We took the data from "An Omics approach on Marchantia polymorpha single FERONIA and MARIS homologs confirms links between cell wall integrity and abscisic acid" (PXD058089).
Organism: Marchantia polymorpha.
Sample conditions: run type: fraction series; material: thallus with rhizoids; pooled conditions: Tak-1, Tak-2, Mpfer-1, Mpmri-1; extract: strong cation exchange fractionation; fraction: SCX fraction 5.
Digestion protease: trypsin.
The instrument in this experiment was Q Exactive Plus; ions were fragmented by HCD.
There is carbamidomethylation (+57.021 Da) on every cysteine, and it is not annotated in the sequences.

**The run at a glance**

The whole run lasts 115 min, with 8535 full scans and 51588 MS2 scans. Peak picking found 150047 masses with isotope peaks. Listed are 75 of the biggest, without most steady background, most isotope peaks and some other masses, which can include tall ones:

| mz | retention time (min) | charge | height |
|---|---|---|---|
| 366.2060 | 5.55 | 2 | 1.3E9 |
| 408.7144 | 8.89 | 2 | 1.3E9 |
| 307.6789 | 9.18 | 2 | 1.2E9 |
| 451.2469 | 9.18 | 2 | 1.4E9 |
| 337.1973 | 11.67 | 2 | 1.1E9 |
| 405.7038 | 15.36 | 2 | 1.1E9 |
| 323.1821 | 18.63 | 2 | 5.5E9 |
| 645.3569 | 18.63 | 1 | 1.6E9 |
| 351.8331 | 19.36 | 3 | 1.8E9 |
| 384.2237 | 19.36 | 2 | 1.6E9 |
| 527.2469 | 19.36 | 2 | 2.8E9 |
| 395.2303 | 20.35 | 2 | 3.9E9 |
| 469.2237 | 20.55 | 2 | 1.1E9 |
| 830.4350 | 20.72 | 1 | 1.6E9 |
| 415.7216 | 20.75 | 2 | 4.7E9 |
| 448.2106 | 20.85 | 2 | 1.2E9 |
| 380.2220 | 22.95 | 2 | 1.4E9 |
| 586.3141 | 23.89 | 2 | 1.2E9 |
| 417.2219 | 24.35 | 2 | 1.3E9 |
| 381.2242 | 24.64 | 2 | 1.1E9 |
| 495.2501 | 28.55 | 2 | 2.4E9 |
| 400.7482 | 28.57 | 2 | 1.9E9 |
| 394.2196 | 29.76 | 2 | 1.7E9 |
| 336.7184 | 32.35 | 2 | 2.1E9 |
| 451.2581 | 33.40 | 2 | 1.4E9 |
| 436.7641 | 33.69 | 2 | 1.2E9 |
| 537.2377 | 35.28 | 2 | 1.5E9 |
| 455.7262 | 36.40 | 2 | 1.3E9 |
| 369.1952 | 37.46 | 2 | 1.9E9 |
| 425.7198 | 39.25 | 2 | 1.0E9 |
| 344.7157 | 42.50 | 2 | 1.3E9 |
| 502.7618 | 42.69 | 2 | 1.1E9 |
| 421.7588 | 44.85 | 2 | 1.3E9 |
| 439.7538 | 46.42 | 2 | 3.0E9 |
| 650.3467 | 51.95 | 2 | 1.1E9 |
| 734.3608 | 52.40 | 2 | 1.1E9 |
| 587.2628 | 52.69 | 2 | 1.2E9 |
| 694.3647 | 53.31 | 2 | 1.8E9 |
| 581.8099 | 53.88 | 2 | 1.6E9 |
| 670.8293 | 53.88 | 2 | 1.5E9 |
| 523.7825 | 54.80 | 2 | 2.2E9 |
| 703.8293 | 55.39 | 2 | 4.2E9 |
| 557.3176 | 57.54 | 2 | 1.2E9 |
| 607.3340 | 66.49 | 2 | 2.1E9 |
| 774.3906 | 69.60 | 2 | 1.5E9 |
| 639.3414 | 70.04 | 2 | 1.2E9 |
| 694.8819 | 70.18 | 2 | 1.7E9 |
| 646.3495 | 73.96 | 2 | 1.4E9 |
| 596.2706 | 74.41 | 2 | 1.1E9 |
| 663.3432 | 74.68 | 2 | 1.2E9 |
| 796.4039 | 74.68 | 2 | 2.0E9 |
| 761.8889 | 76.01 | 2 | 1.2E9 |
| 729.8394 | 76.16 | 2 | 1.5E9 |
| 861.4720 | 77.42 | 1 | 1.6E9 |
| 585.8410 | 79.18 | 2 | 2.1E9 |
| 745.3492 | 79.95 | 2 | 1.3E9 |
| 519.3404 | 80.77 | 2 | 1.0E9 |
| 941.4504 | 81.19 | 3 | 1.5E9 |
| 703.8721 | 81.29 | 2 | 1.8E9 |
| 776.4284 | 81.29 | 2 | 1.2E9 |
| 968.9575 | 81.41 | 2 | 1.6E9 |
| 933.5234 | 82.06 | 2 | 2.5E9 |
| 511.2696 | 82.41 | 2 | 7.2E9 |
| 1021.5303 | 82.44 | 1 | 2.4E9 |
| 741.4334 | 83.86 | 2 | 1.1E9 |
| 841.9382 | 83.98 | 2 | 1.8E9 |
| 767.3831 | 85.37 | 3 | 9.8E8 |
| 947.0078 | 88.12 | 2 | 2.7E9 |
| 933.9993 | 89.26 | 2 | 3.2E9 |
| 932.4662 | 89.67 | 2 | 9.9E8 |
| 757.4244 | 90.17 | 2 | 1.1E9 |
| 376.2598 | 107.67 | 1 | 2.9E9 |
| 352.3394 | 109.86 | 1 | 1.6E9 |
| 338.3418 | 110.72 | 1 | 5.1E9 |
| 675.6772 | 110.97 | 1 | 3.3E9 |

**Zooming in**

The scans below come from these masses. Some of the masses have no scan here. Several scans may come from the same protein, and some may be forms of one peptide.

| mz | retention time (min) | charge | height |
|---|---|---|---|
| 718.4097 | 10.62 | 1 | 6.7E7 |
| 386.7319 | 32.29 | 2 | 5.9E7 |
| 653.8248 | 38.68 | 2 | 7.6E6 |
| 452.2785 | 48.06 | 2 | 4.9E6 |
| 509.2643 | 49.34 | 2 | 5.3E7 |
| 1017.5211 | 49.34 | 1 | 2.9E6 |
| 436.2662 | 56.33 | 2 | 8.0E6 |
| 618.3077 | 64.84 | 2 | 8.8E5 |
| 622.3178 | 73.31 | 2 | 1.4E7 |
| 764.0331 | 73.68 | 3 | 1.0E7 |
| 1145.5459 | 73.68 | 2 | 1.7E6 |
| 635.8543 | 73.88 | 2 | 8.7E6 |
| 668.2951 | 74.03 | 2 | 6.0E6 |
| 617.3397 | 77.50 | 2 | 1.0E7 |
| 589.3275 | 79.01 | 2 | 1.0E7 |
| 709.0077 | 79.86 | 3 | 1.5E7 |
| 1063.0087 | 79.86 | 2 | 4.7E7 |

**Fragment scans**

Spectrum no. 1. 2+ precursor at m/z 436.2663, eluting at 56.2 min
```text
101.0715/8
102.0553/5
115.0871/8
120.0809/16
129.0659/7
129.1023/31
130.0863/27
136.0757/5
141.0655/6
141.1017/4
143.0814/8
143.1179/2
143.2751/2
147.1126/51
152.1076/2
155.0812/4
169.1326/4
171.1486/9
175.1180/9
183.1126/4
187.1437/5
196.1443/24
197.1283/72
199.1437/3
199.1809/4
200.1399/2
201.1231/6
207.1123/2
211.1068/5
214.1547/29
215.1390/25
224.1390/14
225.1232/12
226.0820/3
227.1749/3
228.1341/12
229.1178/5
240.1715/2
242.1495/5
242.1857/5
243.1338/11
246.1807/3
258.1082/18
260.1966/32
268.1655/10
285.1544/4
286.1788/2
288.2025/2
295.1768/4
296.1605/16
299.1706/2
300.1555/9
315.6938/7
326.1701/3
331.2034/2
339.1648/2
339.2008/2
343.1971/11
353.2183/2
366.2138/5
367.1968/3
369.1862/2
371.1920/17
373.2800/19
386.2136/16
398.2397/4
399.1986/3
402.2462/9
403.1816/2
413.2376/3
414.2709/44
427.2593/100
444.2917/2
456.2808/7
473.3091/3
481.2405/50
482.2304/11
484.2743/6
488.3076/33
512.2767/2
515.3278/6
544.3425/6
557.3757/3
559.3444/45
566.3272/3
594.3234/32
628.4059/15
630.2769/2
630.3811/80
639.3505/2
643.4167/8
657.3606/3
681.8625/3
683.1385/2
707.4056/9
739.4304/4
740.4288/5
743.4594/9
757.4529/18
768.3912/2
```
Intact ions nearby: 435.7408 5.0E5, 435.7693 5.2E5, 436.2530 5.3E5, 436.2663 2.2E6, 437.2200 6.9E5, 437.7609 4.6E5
Top hit: QLAADILK
Conf.: high, 99%
Source protein: G domain-containing protein (AXG93_509s1460, A0A176WAI1)
Matched peaks: y1 (147.1126); y2 (260.1966); y3 (373.2800); y4 (488.3076); y5 (559.3444); y6 (630.3811); y6++ (315.6938); y7 (743.4594); b2 (242.1495); y1-H2O (129.1023); y1-NH3 (130.0863); y2-H2O (242.1857); b2-H2O (224.1390); b2-NH3 (225.1232); b3-H2O (295.1768); b3-NH3 (296.1605); b4-H2O (366.2138); b4-NH3 (367.1968); b5-H2O (481.2405); b6-H2O (594.3234); b7-H2O (707.4056); a1 (101.0715); a2 (214.1547); p-H2O++ (427.2593); internal AA-CO (115.0871); internal AA (143.0814); internal IL-CO (199.1809); internal DI-CO (201.1231); internal IL (227.1749); internal DI (229.1178); internal AAD (258.1082); internal ADI (300.1555); internal LAAD (371.1920); internal ADIL (413.2376)
Looks chimeric with: INVANIVK, charge 2, m/z 435.77; its peaks: b2 (228.1341); y2 (246.1807); b4 (398.2397); y4 (473.3091); y5 (544.3425); y6 (643.4167); y7 (757.4529)

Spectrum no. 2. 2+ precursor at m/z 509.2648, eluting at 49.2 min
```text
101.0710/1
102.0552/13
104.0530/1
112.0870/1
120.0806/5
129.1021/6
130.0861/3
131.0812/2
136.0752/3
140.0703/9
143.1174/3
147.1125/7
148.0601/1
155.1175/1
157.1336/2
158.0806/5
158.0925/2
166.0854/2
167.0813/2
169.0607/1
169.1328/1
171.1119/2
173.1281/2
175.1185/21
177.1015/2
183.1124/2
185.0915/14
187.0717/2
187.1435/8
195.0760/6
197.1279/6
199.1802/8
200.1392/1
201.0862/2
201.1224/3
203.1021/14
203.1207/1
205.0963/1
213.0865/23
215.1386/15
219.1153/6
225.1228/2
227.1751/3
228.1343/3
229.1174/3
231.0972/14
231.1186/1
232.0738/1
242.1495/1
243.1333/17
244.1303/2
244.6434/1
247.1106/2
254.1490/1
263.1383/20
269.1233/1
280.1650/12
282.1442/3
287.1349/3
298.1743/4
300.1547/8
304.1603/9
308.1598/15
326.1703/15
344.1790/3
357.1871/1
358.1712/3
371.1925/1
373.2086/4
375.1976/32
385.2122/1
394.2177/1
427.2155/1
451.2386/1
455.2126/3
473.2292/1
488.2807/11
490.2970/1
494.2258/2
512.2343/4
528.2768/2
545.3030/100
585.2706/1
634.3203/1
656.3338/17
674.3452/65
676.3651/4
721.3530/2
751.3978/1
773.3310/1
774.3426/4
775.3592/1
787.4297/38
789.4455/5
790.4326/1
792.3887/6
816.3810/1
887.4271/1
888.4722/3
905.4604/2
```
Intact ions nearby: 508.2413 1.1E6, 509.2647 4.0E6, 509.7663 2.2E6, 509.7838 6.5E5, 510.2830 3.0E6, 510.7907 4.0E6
Top hit: ETLEGLAER
Conf.: high, 99%
Source protein: phenylalanine--tRNA ligase (AXG93_4102s1080, A0A176VW54)
Matched peaks: y1 (175.1185); y2 (304.1603); y3 (375.1976); y4 (488.2807); y4++ (244.6434); y5 (545.3030); y6 (674.3452); y7 (787.4297); y7++ (394.2177); y8 (888.4722); b2 (231.0972); b3 (344.1790); y1-NH3 (158.0925); y2-NH3 (287.1349); y3-H2O (357.1871); y3-NH3 (358.1712); y5-NH3 (528.2768); y6-H2O (656.3338); y7-H2O++ (385.2122); b2-H2O (213.0865); b3-H2O (326.1703); b4-H2O (455.2126); b5-H2O (512.2343); a1 (102.0552); a2 (203.1021); internal GL-CO (143.1174); internal EG-H2O (169.0607); internal GL (171.1119); internal EG (187.0717); internal TL-CO (187.1435); internal TL-H2O (197.1279); internal AE (201.0862); internal TL (215.1386); internal LE-H2O (225.1228); internal GLA (242.1495); internal LE (243.1333); internal LEG-H2O (282.1442); internal LEG (300.1547); internal EGLA (371.1925); imm(R-NH3) (112.0870)

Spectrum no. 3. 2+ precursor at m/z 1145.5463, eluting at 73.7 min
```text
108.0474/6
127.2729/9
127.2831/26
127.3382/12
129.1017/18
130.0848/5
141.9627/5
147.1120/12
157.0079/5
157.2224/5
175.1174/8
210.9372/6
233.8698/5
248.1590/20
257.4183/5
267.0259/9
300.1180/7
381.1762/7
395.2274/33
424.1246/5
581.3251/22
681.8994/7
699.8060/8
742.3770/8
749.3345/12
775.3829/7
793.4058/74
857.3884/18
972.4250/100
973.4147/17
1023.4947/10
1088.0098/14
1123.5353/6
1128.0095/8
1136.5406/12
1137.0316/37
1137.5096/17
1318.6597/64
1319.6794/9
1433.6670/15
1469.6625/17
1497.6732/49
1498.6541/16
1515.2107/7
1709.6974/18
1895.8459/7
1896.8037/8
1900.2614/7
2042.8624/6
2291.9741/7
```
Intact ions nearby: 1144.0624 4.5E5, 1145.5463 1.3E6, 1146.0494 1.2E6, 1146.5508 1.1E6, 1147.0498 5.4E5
Top hit: DEIVREDDPTNNVPDSVFTK
Conf.: high, 99%
Source protein: phenylalanine--tRNA ligase (AXG93_4102s1080, A0A176VW54)
Matched peaks: y1 (147.1120); y2 (248.1590); y3 (395.2274); y5 (581.3251); y7 (793.4058); y12 (1318.6597); y13 (1433.6670); y18++ (1023.4947); y19++ (1088.0098); b6 (742.3770); b7 (857.3884); b8 (972.4250); b12++ (699.8060); b13 (1497.6732); b13++ (749.3345); b17 (1895.8459); y1-H2O (129.1017); y1-NH3 (130.0848); y7-H2O (775.3829); p-H2O++ (1136.5406); p-NH3++ (1137.0316); internal PDS (300.1180)

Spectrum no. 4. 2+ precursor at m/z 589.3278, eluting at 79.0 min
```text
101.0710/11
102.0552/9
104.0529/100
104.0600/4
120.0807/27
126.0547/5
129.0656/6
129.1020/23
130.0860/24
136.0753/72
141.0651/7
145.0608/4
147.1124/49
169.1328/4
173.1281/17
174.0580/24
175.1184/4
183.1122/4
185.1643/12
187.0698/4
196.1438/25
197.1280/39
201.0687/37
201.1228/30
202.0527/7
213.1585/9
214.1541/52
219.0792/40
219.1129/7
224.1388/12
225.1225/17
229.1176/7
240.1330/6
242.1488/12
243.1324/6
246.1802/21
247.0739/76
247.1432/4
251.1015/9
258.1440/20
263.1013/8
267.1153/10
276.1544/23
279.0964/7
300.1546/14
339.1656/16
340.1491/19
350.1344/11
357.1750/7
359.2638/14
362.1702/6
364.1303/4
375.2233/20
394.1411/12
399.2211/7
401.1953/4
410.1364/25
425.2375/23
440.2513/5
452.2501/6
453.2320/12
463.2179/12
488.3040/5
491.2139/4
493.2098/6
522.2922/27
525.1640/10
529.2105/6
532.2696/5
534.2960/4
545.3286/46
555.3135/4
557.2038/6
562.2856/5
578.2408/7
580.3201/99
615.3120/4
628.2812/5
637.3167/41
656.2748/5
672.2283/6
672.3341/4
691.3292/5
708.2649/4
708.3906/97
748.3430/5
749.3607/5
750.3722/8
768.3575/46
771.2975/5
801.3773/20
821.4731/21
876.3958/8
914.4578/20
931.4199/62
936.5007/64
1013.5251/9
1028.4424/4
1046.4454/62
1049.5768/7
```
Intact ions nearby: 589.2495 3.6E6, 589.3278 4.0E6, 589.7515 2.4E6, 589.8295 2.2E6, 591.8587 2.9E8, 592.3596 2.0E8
Top hit: QLDIYGELVK
Conf.: high, 99%
Source protein: G domain-containing protein (AXG93_509s1460, A0A176WAI1)
Matched peaks: y1 (147.1124); y2 (246.1802); y3 (359.2638); y4 (488.3040); y5 (545.3286); y6 (708.3906); y7 (821.4731); y8 (936.5007); y9 (1049.5768); b2 (242.1488); b3 (357.1750); y1-H2O (129.1020); y1-NH3 (130.0860); b2-H2O (224.1388); b2-NH3 (225.1225); b3-H2O (339.1656); b3-NH3 (340.1491); b4-H2O (452.2501); b4-NH3 (453.2320); b5-H2O (615.3120); b6-H2O (672.3341); b7-H2O (801.3773); b8-H2O (914.4578); b9-H2O (1013.5251); a1 (101.0710); a2 (214.1541); p-H2O++ (580.3201); internal GEL (300.1546); internal YGE (350.1344); internal GELV (399.2211); internal IYGE (463.2179); imm(E) (102.0552); imm(Y) (136.0753)
Looks chimeric with: MDYMDFVEK, charge 2, m/z 589.25; its peaks: b2 (247.0739); y2 (276.1544); y3 (375.2233); b3 (410.1364); y4 (522.2922); y5 (637.3167); y6 (768.3575); y7 (931.4199); y8 (1046.4454)

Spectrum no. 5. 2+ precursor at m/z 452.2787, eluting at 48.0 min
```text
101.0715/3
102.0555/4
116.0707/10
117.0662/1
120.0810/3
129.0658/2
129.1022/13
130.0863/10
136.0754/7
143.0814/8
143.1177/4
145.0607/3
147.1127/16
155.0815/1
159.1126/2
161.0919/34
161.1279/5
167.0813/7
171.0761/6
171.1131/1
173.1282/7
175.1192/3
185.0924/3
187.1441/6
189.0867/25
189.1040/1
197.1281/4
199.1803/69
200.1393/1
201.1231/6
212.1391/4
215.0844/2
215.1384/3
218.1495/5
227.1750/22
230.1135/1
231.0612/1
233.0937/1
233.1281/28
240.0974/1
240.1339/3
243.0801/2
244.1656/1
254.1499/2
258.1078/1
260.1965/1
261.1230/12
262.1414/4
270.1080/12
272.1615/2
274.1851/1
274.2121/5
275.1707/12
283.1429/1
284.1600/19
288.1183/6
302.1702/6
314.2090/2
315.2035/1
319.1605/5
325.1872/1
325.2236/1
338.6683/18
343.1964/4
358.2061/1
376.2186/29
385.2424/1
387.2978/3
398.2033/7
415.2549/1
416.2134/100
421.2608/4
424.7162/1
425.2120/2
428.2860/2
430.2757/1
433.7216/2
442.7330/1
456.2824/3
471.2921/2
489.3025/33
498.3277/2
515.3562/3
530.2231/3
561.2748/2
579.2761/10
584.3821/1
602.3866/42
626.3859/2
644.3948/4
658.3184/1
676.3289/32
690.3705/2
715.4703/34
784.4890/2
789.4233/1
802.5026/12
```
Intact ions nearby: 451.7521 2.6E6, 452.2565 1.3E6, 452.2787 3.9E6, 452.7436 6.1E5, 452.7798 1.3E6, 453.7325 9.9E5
Top hit: TSLLITGAK
Conf.: high, 99%
Source protein: G domain-containing protein (AXG93_509s1460, A0A176WAI1)
Matched peaks: y1 (147.1127); y2 (218.1495); y3 (275.1707); y4 (376.2186); y5 (489.3025); y6 (602.3866); y7 (715.4703); y8 (802.5026); b2 (189.0867); b3 (302.1702); b4 (415.2549); y1-H2O (129.1022); y1-NH3 (130.0863); y2-H2O (200.1393); y2-NH3 (201.1231); y4-H2O (358.2061); y5-H2O (471.2921); y8-H2O (784.4890); b2-H2O (171.0761); b3-H2O (284.1600); a2 (161.0919); internal TGA (230.1135); internal ITG-H2O (254.1499); internal ITG (272.1615); internal SLL (314.2090); internal ITGA (343.1964); internal LITG (385.2424)

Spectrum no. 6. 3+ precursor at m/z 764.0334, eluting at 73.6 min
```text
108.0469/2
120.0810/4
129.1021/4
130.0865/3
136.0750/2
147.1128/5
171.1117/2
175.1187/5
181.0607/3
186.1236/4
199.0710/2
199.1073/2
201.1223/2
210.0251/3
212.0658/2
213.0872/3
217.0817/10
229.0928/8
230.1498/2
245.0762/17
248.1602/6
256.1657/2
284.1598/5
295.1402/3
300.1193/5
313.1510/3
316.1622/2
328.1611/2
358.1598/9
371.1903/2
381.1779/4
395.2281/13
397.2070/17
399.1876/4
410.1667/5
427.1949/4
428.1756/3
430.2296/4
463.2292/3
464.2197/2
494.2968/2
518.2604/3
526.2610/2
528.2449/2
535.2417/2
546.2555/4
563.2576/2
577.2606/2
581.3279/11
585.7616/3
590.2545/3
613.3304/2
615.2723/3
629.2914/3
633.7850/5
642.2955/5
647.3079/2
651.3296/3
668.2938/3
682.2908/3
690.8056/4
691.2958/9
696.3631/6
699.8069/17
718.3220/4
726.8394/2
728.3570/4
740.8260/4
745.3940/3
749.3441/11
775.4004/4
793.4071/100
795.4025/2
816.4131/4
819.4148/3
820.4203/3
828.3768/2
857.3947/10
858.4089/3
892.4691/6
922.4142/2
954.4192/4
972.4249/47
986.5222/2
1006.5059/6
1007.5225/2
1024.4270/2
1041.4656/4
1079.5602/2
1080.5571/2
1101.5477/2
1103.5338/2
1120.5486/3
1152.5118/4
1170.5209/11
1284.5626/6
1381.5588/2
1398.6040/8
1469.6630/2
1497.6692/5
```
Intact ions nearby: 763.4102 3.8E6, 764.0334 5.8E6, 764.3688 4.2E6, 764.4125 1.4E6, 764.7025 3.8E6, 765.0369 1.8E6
The same neutral mass as scan 3, in a different charge state and at about the same time. The peaks in common include scan 3's b12++, b13, b13++, y1, y2, y3, y5 and y7.
Top hit: DEIVREDDPTNNVPDSVFTK
Conf.: high, 99%
Source protein: phenylalanine--tRNA ligase (AXG93_4102s1080, A0A176VW54)
Matched peaks: y1 (147.1128); y2 (248.1602); y3 (395.2281); y4 (494.2968); y5 (581.3279); y6 (696.3631); y7 (793.4071); y7++ (397.2070); y8 (892.4691); y9 (1006.5059); y10 (1120.5486); b2 (245.0762); b3 (358.1598); b5 (613.3304); b7 (857.3947); b8 (972.4249); b9++ (535.2417); b10 (1170.5209); b10++ (585.7616); b11 (1284.5626); b12 (1398.6040); b12++ (699.8069); b13 (1497.6692); b13++ (749.3441); y1-H2O (129.1021); y1-NH3 (130.0865); y2-H2O (230.1498); y7-H2O (775.4004); y10-NH3 (1103.5338); y12-NH3++ (651.3296); b8-H2O (954.4192); b10-H2O (1152.5118); b10-NH3++ (577.2606); b11-H2O++ (633.7850); b12-H2O++ (690.8056); b12-NH3++ (691.2958); b13-NH3++ (740.8260); a2 (217.0817); internal PT-CO (171.1117); internal PT (199.1073); internal DP (213.0872); internal NN (229.0928); internal PTN-H2O (295.1402); internal PDS (300.1193); internal PTN (313.1510); internal NNV (328.1611); internal VPDS (399.1876); internal PTNN (427.1949); internal DPTN (428.1756); internal PTNNV (526.2610); internal PDSVF (546.2555); imm(F) (120.0810)

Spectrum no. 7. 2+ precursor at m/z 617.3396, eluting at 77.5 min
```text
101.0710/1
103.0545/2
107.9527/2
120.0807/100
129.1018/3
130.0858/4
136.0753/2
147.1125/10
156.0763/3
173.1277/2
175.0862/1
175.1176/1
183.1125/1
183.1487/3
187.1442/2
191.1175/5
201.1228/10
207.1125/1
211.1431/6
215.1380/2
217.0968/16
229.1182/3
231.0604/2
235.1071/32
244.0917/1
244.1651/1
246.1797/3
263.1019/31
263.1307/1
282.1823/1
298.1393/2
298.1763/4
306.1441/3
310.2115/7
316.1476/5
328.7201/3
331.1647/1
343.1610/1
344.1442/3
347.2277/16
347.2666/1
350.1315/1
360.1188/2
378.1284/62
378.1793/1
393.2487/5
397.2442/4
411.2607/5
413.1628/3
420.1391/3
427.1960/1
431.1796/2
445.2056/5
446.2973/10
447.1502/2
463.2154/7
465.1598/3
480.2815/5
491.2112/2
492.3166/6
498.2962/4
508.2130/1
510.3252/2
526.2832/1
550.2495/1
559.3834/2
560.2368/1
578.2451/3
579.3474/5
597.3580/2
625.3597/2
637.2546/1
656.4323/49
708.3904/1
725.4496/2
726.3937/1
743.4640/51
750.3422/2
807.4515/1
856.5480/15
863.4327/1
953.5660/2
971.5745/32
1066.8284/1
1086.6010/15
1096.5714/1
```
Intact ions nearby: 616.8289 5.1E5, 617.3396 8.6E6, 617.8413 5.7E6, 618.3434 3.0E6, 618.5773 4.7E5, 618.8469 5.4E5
Top hit: FDDLSPIVTVK
Conf.: high, 99%
Source protein: phenylalanine--tRNA ligase (AXG93_4102s1080, A0A176VW54)
Matched peaks: y1 (147.1125); y2 (246.1797); y3 (347.2277); y4 (446.2973); y5 (559.3834); y6 (656.4323); y6++ (328.7201); y7 (743.4640); y8 (856.5480); y9 (971.5745); y10 (1086.6010); b2 (263.1019); b3 (378.1284); b4 (491.2112); b5 (578.2451); y1-H2O (129.1018); y1-NH3 (130.0858); y7-H2O (725.4496); y9-H2O (953.5660); b3-H2O (360.1188); b5-H2O (560.2368); a2 (235.1071); a3 (350.1315); a4 (463.2154); a5 (550.2495); internal LS-CO (173.1277); internal LS-H2O (183.1125); internal PI-CO (183.1487); internal LS (201.1228); internal PI (211.1431); internal DL (229.1182); internal DD (231.0604); internal DLS-H2O (298.1393); internal LSP (298.1763); internal PIV (310.2115); internal DLS (316.1476); internal DDL (344.1442); internal SPIV (397.2442); internal LSPI (411.2607); internal DDLS (431.1796); internal PIVTV (510.3252); imm(F) (120.0807)

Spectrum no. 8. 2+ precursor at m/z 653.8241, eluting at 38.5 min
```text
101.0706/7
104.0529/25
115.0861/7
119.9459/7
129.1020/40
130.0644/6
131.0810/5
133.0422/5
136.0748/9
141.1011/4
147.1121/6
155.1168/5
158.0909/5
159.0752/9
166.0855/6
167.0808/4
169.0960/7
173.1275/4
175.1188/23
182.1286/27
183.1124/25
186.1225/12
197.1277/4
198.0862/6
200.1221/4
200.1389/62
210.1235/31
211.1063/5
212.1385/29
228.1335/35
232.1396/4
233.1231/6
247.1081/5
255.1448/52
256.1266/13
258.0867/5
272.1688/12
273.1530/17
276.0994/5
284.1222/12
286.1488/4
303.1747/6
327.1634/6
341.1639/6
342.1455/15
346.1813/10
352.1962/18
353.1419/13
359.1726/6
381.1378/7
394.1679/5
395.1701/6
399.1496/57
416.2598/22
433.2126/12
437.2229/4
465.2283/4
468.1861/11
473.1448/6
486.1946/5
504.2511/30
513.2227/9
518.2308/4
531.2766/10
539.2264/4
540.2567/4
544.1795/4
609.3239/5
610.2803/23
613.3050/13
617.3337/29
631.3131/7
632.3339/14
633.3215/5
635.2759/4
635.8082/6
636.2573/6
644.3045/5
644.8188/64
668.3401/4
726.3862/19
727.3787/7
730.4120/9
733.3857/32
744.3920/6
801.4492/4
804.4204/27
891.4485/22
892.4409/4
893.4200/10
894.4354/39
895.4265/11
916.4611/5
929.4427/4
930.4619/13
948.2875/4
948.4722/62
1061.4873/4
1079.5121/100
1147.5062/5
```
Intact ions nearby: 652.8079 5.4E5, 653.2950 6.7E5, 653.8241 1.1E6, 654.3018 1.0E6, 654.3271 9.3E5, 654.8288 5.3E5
Top hit: QVMGSATTDIQR
Conf.: high, 99%
Source protein: G domain-containing protein (AXG93_509s1460, A0A176WAI1)
Matched peaks: y1 (175.1188); y2 (303.1747); y3 (416.2598); y5 (632.3339); y6 (733.3857); y7 (804.4204); y8 (891.4485); y9 (948.4722); y10 (1079.5121); y10++ (540.2567); b2 (228.1335); b3 (359.1726); y1-NH3 (158.0909); y2-NH3 (286.1488); y8-H2O++ (437.2229); y9-H2O (930.4619); y10-H2O (1061.4873); b2-H2O (210.1235); b2-NH3 (211.1063); b3-H2O (341.1639); b3-NH3 (342.1455); b5-NH3 (486.1946); a1 (101.0706); a2 (200.1389); p-H2O++ (644.8188); internal SA-CO (131.0810); internal SA (159.0752); internal MGS (276.0994); imm(M) (104.0529)

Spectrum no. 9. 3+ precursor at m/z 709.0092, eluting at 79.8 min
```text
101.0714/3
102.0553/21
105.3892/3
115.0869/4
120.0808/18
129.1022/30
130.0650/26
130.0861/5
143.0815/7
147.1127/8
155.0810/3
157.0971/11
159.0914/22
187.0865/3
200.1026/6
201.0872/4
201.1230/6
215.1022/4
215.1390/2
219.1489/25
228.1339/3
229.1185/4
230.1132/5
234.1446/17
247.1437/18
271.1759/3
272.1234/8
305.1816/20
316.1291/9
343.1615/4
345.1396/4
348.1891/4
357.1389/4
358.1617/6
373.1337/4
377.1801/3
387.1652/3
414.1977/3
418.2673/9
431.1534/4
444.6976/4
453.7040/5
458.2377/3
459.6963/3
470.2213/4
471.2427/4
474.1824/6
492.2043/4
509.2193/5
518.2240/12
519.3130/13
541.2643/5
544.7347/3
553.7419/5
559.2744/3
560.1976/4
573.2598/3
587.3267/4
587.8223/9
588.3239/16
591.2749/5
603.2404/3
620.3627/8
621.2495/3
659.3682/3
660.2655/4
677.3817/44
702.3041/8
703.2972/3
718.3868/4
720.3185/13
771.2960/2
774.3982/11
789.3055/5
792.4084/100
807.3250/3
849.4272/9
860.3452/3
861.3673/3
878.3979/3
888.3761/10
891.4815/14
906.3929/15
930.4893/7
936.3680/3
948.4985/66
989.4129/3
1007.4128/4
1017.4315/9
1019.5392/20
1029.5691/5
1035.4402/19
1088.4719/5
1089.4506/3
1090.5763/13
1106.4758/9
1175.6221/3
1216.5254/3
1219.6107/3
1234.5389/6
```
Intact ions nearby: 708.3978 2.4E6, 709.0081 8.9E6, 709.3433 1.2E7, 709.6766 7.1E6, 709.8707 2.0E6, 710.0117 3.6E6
Top hit: VFTQDEWEAAGVDGTTLASK
Conf.: high, 99%
Source protein: phenylalanine--tRNA ligase (AXG93_4102s1080, A0A176VW54)
Matched peaks: y1 (147.1127); y2 (234.1446); y3 (305.1816); y4 (418.2673); y5 (519.3130); y6 (620.3627); y7 (677.3817); y8 (792.4084); y9 (891.4815); y10 (948.4985); y11 (1019.5392); y12 (1090.5763); y13 (1219.6107); b2 (247.1437); b3 (348.1891); b5 (591.2749); b6 (720.3185); b7 (906.3929); b8 (1035.4402); b9 (1106.4758); b11 (1234.5389); y1-H2O (129.1022); y1-NH3 (130.0861); y4-NH3++ (201.1230); y7-H2O (659.3682); y8-H2O (774.3982); y10-H2O (930.4893); b4-H2O (458.2377); b5-H2O (573.2598); b6-H2O (702.3041); b6-NH3 (703.2972); b8-H2O (1017.4315); b9-H2O (1088.4719); b9-NH3 (1089.4506); b11-H2O (1216.5254); a2 (219.1489); a7 (878.3979); internal AA-CO (115.0869); internal AA (143.0815); internal GV (157.0971); internal AAG (200.1026); internal EA (201.0872); internal VD (215.1022); internal TL (215.1390); internal AGV (228.1339); internal TQ (230.1132); internal EAA (272.1234); internal EW (316.1291); internal AGVD (343.1615); internal TQD (345.1396); internal QDE (373.1337); internal FTQ (377.1801); internal WEA (387.1652); internal DEW (431.1534); internal TQDE (474.1824); internal DEWE (560.1976); imm(Q) (101.0714); imm(E) (102.0553); imm(F) (120.0808); imm(W) (159.0914)
Looks chimeric with: DIELVMTQAGVSR, charge 2, m/z 709.87; its peaks: b2 (229.1185); b3 (358.1617); b4 (471.2427); y7 (718.3868); y8 (849.4272)

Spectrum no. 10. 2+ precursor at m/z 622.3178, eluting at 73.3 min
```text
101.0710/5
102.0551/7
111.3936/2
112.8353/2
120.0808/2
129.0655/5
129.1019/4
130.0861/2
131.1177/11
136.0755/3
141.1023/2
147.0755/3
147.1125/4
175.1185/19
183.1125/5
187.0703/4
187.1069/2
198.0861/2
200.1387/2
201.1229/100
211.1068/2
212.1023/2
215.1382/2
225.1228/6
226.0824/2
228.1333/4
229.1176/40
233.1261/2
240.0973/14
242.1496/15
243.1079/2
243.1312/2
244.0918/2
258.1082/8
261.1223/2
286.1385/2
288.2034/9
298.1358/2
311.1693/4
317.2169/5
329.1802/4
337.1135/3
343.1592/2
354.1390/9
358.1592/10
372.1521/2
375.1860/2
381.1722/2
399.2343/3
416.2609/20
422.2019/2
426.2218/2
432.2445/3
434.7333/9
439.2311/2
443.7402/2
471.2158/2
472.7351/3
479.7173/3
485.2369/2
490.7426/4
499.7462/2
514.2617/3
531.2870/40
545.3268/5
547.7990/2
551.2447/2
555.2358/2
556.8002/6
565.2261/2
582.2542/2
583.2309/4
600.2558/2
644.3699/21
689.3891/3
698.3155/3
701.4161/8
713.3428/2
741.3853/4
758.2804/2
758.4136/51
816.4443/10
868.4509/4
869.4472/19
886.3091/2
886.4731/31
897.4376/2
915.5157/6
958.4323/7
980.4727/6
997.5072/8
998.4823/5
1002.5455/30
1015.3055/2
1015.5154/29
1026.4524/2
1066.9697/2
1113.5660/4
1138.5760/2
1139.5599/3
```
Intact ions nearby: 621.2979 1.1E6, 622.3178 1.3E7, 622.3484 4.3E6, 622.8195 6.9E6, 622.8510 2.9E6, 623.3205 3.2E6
Top hit: DLEQNLDQLR
Conf.: high, 99%
Source protein: G domain-containing protein (AXG93_509s1460, A0A176WAI1)
Matched peaks: y1 (175.1185); y2 (288.2034); y3 (416.2609); y4 (531.2870); y5 (644.3699); y6 (758.4136); y7 (886.4731); y7++ (443.7402); y8 (1015.5154); b2 (229.1176); b3 (358.1592); b5 (600.2558); b6 (713.3428); y3-NH3 (399.2343); y4-NH3 (514.2617); y6-NH3 (741.3853); y7-NH3 (869.4472); y7-H2O++ (434.7333); y8-H2O (997.5072); y8-NH3 (998.4823); y8-NH3++ (499.7462); b2-H2O (211.1068); b5-H2O (582.2542); b5-NH3 (583.2309); a2 (201.1229); internal NL-CO (200.1387); internal LE-CO (215.1382); internal LE-H2O (225.1228); internal NL (228.1333); internal EQ-H2O (240.0973); internal QN (243.1079); internal LE (243.1312); internal DQ (244.0918); internal EQ (258.1082); internal NLD (343.1592); internal EQN-H2O (354.1390); internal EQN (372.1521); internal QNLD (471.2158); internal LEQN (485.2369); imm(Q) (101.0710); imm(E) (102.0551)
Looks chimeric with: IQSVDGVIDGIK, charge 2, m/z 622.35; its peaks: y1 (147.1125); b2 (242.1496); y3 (317.2169); b3 (329.1802); y4 (432.2445); y5 (545.3268); y7 (701.4161); y8 (816.4443); y9 (915.5157); y10 (1002.5455)

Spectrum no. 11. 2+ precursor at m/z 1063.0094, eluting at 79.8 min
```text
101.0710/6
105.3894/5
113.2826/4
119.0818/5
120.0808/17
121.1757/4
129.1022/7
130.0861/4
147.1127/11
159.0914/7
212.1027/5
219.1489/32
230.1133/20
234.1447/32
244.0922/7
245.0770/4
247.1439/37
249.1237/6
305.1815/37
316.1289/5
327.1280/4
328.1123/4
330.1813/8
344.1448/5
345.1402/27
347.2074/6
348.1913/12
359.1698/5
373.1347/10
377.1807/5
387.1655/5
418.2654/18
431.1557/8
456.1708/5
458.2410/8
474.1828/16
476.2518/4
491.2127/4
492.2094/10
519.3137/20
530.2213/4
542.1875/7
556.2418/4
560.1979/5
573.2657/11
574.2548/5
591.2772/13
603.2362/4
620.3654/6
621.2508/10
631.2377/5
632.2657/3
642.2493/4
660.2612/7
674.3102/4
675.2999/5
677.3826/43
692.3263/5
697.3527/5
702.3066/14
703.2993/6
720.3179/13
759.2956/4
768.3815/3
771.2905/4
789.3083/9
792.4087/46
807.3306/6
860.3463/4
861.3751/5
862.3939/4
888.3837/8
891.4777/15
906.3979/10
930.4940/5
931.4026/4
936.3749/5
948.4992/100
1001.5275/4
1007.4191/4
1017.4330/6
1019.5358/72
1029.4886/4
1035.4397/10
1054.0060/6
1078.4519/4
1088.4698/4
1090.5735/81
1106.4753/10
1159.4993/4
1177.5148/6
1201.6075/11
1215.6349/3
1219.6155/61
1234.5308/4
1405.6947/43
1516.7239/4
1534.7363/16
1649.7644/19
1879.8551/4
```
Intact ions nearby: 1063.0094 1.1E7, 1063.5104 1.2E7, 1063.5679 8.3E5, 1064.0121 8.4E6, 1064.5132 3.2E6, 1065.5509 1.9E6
The same neutral mass as scan 9, at another charge and at about the same time. The peaks in common include that scan's y6, y7, y8, y9, y10, y11, y12 and y13.
Top hit: VFTQDEWEAAGVDGTTLASK
Conf.: high, 99%
Source protein: phenylalanine--tRNA ligase (AXG93_4102s1080, A0A176VW54)
Matched peaks: y1 (147.1127); y2 (234.1447); y3 (305.1815); y4 (418.2654); y5 (519.3137); y6 (620.3654); y7 (677.3826); y8 (792.4087); y9 (891.4777); y10 (948.4992); y11 (1019.5358); y12 (1090.5735); y13 (1219.6155); y14 (1405.6947); y15 (1534.7363); y16 (1649.7644); b2 (247.1439); b3 (348.1913); b4 (476.2518); b5 (591.2772); b6 (720.3179); b7 (906.3979); b8 (1035.4397); b9 (1106.4753); b10 (1177.5148); b11 (1234.5308); y1-H2O (129.1022); y1-NH3 (130.0861); y10-H2O (930.4940); y11-H2O (1001.5275); y13-H2O (1201.6075); y15-H2O (1516.7239); b3-H2O (330.1813); b4-H2O (458.2410); b5-H2O (573.2657); b5-NH3 (574.2548); b6-H2O (702.3066); b6-NH3 (703.2993); b7-H2O (888.3837); b8-H2O (1017.4330); b9-H2O (1088.4698); b10-H2O (1159.4993); a2 (219.1489); a6 (692.3263); p-H2O++ (1054.0060); internal TQ-H2O (212.1027); internal TQ (230.1133); internal QD (244.0922); internal DE (245.0770); internal FT (249.1237); internal EW (316.1289); internal TQD-H2O (327.1280); internal TQD (345.1402); internal FTQ-H2O (359.1698); internal QDE (373.1347); internal FTQ (377.1807); internal WEA (387.1655); internal DEW (431.1557); internal TQDE (474.1828); internal FTQD (492.2094); internal DEWE (560.1979); imm(Q) (101.0710); imm(F) (120.0808); imm(W) (159.0914)

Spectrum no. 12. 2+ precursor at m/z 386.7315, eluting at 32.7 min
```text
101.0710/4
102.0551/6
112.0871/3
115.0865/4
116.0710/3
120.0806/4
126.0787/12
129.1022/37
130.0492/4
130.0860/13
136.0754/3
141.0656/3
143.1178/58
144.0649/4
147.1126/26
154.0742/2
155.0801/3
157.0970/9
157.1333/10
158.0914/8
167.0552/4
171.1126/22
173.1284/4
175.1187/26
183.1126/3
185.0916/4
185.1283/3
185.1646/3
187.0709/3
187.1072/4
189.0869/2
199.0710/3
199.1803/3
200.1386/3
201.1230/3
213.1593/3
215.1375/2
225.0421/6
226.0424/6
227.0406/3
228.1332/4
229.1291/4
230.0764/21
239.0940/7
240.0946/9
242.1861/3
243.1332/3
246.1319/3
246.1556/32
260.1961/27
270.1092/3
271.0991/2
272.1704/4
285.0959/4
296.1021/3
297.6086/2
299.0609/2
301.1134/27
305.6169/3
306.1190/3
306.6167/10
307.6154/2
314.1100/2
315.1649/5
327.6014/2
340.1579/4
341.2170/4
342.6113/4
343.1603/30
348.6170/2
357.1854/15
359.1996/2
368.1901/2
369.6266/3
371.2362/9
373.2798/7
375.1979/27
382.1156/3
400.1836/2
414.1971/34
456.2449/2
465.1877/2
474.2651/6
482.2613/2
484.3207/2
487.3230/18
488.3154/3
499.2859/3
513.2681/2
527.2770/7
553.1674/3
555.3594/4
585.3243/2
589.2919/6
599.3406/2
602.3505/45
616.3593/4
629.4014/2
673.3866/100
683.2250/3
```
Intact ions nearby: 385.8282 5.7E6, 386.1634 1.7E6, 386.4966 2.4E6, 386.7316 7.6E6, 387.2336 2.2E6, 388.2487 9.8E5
Top hit: VADNLIK
Conf.: high, 99%
Source protein: G domain-containing protein (AXG93_509s1460, A0A176WAI1)
Matched peaks: y1 (147.1126); y2 (260.1961); y3 (373.2798); y4 (487.3230); y5 (602.3505); y6 (673.3866); b2 (171.1126); b4 (400.1836); b5 (513.2681); y1-H2O (129.1022); y1-NH3 (130.0860); y2-H2O (242.1861); y5-NH3 (585.3243); a2 (143.1178); internal ADN (301.1134); internal NLI (341.2170); internal DNL (343.1603); internal ADNL (414.1971); internal DNLI (456.2449)

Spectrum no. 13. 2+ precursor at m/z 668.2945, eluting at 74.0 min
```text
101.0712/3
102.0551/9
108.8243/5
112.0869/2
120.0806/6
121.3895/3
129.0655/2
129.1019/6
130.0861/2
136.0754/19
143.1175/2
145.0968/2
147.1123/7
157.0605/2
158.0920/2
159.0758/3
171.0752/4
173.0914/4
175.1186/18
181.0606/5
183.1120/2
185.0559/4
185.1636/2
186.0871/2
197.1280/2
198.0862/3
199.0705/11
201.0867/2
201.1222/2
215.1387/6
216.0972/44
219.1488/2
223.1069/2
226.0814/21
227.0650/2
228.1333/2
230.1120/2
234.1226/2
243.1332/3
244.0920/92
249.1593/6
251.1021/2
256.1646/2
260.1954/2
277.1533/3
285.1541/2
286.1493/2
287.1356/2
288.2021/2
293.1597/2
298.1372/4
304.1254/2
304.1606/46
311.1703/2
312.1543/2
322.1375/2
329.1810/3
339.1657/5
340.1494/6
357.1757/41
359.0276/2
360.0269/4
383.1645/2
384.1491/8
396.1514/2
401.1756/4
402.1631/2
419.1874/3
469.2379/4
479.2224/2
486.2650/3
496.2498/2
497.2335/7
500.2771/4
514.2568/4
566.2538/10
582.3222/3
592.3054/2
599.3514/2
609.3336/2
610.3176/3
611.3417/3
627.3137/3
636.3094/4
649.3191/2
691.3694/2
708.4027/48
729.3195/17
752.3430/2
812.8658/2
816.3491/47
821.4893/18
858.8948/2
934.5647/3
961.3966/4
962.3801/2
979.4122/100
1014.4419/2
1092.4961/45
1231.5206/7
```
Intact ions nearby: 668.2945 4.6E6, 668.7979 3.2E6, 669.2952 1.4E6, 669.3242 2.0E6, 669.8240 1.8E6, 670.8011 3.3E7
Top hit: NEIYSYFDER
Conf.: high, 99%
Source protein: phenylalanine--tRNA ligase (AXG93_4102s1080, A0A176VW54)
Matched peaks: y1 (175.1186); y2 (304.1606); y3 (419.1874); y4 (566.2538); y5 (729.3195); y6 (816.3491); y7 (979.4122); y8 (1092.4961); b2 (244.0920); b3 (357.1757); y1-NH3 (158.0920); y2-H2O (286.1493); y2-NH3 (287.1356); y3-H2O (401.1756); y3-NH3 (402.1631); y7-H2O (961.3966); y7-NH3 (962.3801); b2-H2O (226.0814); b2-NH3 (227.0650); b3-H2O (339.1657); b3-NH3 (340.1494); a2 (216.0972); a3 (329.1810); internal EI-CO (215.1387); internal YS-CO (223.1069); internal EI (243.1332); internal IY-CO (249.1593); internal YS (251.1021); internal IY (277.1533); imm(E) (102.0551); imm(R-NH3) (112.0869); imm(F) (120.0806); imm(Y) (136.0754)

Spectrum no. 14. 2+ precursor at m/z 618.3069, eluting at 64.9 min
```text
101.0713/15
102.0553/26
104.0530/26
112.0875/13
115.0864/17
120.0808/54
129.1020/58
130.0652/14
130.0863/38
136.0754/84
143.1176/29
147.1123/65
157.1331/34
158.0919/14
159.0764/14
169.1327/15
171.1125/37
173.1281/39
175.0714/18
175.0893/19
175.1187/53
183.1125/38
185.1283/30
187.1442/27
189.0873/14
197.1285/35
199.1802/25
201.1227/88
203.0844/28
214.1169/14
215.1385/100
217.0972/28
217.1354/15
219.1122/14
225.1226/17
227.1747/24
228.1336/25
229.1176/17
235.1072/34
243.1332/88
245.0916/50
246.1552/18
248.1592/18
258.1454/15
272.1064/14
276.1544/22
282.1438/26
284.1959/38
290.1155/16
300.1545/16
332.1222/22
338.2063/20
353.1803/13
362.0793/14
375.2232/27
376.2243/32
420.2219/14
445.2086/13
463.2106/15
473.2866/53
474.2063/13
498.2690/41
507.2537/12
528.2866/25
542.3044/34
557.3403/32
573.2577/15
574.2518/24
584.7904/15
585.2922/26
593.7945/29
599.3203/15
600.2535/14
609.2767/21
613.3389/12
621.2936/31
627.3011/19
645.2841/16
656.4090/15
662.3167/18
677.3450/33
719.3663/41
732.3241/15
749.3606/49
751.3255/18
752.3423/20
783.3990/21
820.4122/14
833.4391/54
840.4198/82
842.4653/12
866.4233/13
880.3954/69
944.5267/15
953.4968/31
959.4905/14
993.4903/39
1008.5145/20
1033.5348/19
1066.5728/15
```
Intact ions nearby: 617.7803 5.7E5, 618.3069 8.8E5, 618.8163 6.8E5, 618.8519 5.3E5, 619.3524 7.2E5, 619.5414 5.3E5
Top hit: ELLMQNSSWK
Conf.: high, 98%
Source protein: G domain-containing protein (AXG93_509s1460, A0A176WAI1)
Matched peaks: y1 (147.1123); y3 (420.2219); y4 (507.2537); y5 (621.2936); y6 (749.3606); y7 (880.3954); y8 (993.4903); b2 (243.1332); y1-H2O (129.1020); y1-NH3 (130.0863); y6-NH3 (732.3241); b2-H2O (225.1226); b3-H2O (338.2063); a1 (102.0553); a2 (215.1385); imm(Q) (101.0713); imm(M) (104.0530)
Looks chimeric with: AVILGGVEPPER, charge 2, m/z 618.85; its peaks: b2 (171.1125); y1 (175.1187); b3 (284.1959); y4 (498.2690); y7 (783.3990); y8 (840.4198); y9 (953.4968)

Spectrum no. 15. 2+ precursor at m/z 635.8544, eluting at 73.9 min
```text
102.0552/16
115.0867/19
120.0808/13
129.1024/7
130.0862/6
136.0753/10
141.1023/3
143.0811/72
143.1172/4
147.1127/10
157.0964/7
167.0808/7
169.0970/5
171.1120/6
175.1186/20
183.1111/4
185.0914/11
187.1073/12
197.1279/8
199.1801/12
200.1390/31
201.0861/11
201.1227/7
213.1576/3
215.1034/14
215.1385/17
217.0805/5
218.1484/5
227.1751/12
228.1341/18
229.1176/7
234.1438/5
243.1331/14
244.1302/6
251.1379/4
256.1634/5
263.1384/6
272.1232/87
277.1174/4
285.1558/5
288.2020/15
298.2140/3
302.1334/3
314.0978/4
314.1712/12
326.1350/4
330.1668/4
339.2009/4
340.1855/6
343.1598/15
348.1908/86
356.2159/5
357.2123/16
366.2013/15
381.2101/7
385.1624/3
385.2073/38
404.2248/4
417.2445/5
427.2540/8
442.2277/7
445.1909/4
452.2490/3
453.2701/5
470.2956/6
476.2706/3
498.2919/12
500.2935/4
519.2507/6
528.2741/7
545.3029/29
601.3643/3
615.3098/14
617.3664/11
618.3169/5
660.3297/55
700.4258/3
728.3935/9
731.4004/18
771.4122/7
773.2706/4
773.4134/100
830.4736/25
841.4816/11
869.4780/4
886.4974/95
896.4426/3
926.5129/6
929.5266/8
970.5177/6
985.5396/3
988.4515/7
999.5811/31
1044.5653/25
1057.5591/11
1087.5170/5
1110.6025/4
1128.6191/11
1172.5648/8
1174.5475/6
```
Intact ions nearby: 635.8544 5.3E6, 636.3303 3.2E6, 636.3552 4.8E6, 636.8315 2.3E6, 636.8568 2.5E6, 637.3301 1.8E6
Top hit: AAEILLDQEIR
Conf.: high, 99%
Source protein: G domain-containing protein (AXG93_509s1460, A0A176WAI1)
Matched peaks: y1 (175.1186); y2 (288.2020); y3 (417.2445); y4 (545.3029); y5 (660.3297); y6 (773.4134); y7 (886.4974); y8 (999.5811); y8++ (500.2935); y9 (1128.6191); b2 (143.0811); b3 (272.1232); b4 (385.2073); b5 (498.2919); y4-NH3 (528.2741); y7-NH3 (869.4780); y9-H2O (1110.6025); a2 (115.0867); a3 (244.1302); a4 (357.2123); a5 (470.2956); internal IL-CO (199.1801); internal AE (201.0861); internal LD-CO (201.1227); internal EI-CO (215.1385); internal IL (227.1751); internal LD (229.1176); internal EI (243.1331); internal AEI (314.1712); internal EIL (356.2159); internal AEIL (427.2540); imm(E) (102.0552)
Looks chimeric with: VDSELIYAYAK, charge 2, m/z 636.33; its peaks: y1 (147.1127); b2 (215.1034); y2 (218.1484); b3 (302.1334); y3 (381.2101); y4 (452.2490); y5 (615.3098); y6 (728.3935); y7 (841.4816); y8 (970.5177); y9 (1057.5591)

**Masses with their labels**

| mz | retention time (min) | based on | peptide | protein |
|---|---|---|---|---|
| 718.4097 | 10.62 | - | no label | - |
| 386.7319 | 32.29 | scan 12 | VADNLIK | G domain-containing protein (A0A176WAI1) |
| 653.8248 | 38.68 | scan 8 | QVMGSATTDIQR | G domain-containing protein (A0A176WAI1) |
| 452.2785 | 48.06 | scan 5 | TSLLITGAK | G domain-containing protein (A0A176WAI1) |
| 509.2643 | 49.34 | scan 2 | ETLEGLAER | phenylalanine--tRNA ligase (A0A176VW54) |
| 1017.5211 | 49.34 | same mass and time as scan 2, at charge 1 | ETLEGLAER | phenylalanine--tRNA ligase (A0A176VW54) |
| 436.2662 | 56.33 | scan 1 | QLAADILK | G domain-containing protein (A0A176WAI1) |
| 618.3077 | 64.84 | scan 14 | ELLMQNSSWK | G domain-containing protein (A0A176WAI1) |
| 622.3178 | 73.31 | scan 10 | DLEQNLDQLR | G domain-containing protein (A0A176WAI1) |
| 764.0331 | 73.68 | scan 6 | DEIVREDDPTNNVPDSVFTK | phenylalanine--tRNA ligase (A0A176VW54) |
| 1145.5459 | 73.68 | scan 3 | DEIVREDDPTNNVPDSVFTK | phenylalanine--tRNA ligase (A0A176VW54) |
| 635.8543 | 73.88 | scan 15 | AAEILLDQEIR | G domain-containing protein (A0A176WAI1) |
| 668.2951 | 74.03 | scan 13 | NEIYSYFDER | phenylalanine--tRNA ligase (A0A176VW54) |
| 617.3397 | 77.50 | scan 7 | FDDLSPIVTVK | phenylalanine--tRNA ligase (A0A176VW54) |
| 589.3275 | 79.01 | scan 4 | QLDIYGELVK | G domain-containing protein (A0A176WAI1) |
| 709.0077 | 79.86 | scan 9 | VFTQDEWEAAGVDGTTLASK | phenylalanine--tRNA ligase (A0A176VW54) |
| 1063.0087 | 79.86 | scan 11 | VFTQDEWEAAGVDGTTLASK | phenylalanine--tRNA ligase (A0A176VW54) |

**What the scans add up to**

- Scans 1, 4, 5, 8, 10, 12, 14 and 15: 8 peptides of G domain-containing protein (AXG93_509s1460, A0A176WAI1). These scans cover residues 699-708, 755-762, 795-803, 844-855, 871-880, 926-936, 998-1004 and 1013-1022 of its 1069 residues.
- Scans 2, 3, 6, 7, 9, 11 and 13: 5 peptides of phenylalanine--tRNA ligase (AXG93_4102s1080, A0A176VW54). These scans cover residues 95-114, 132-141, 149-159, 235-254 and 258-266 of its 504 residues.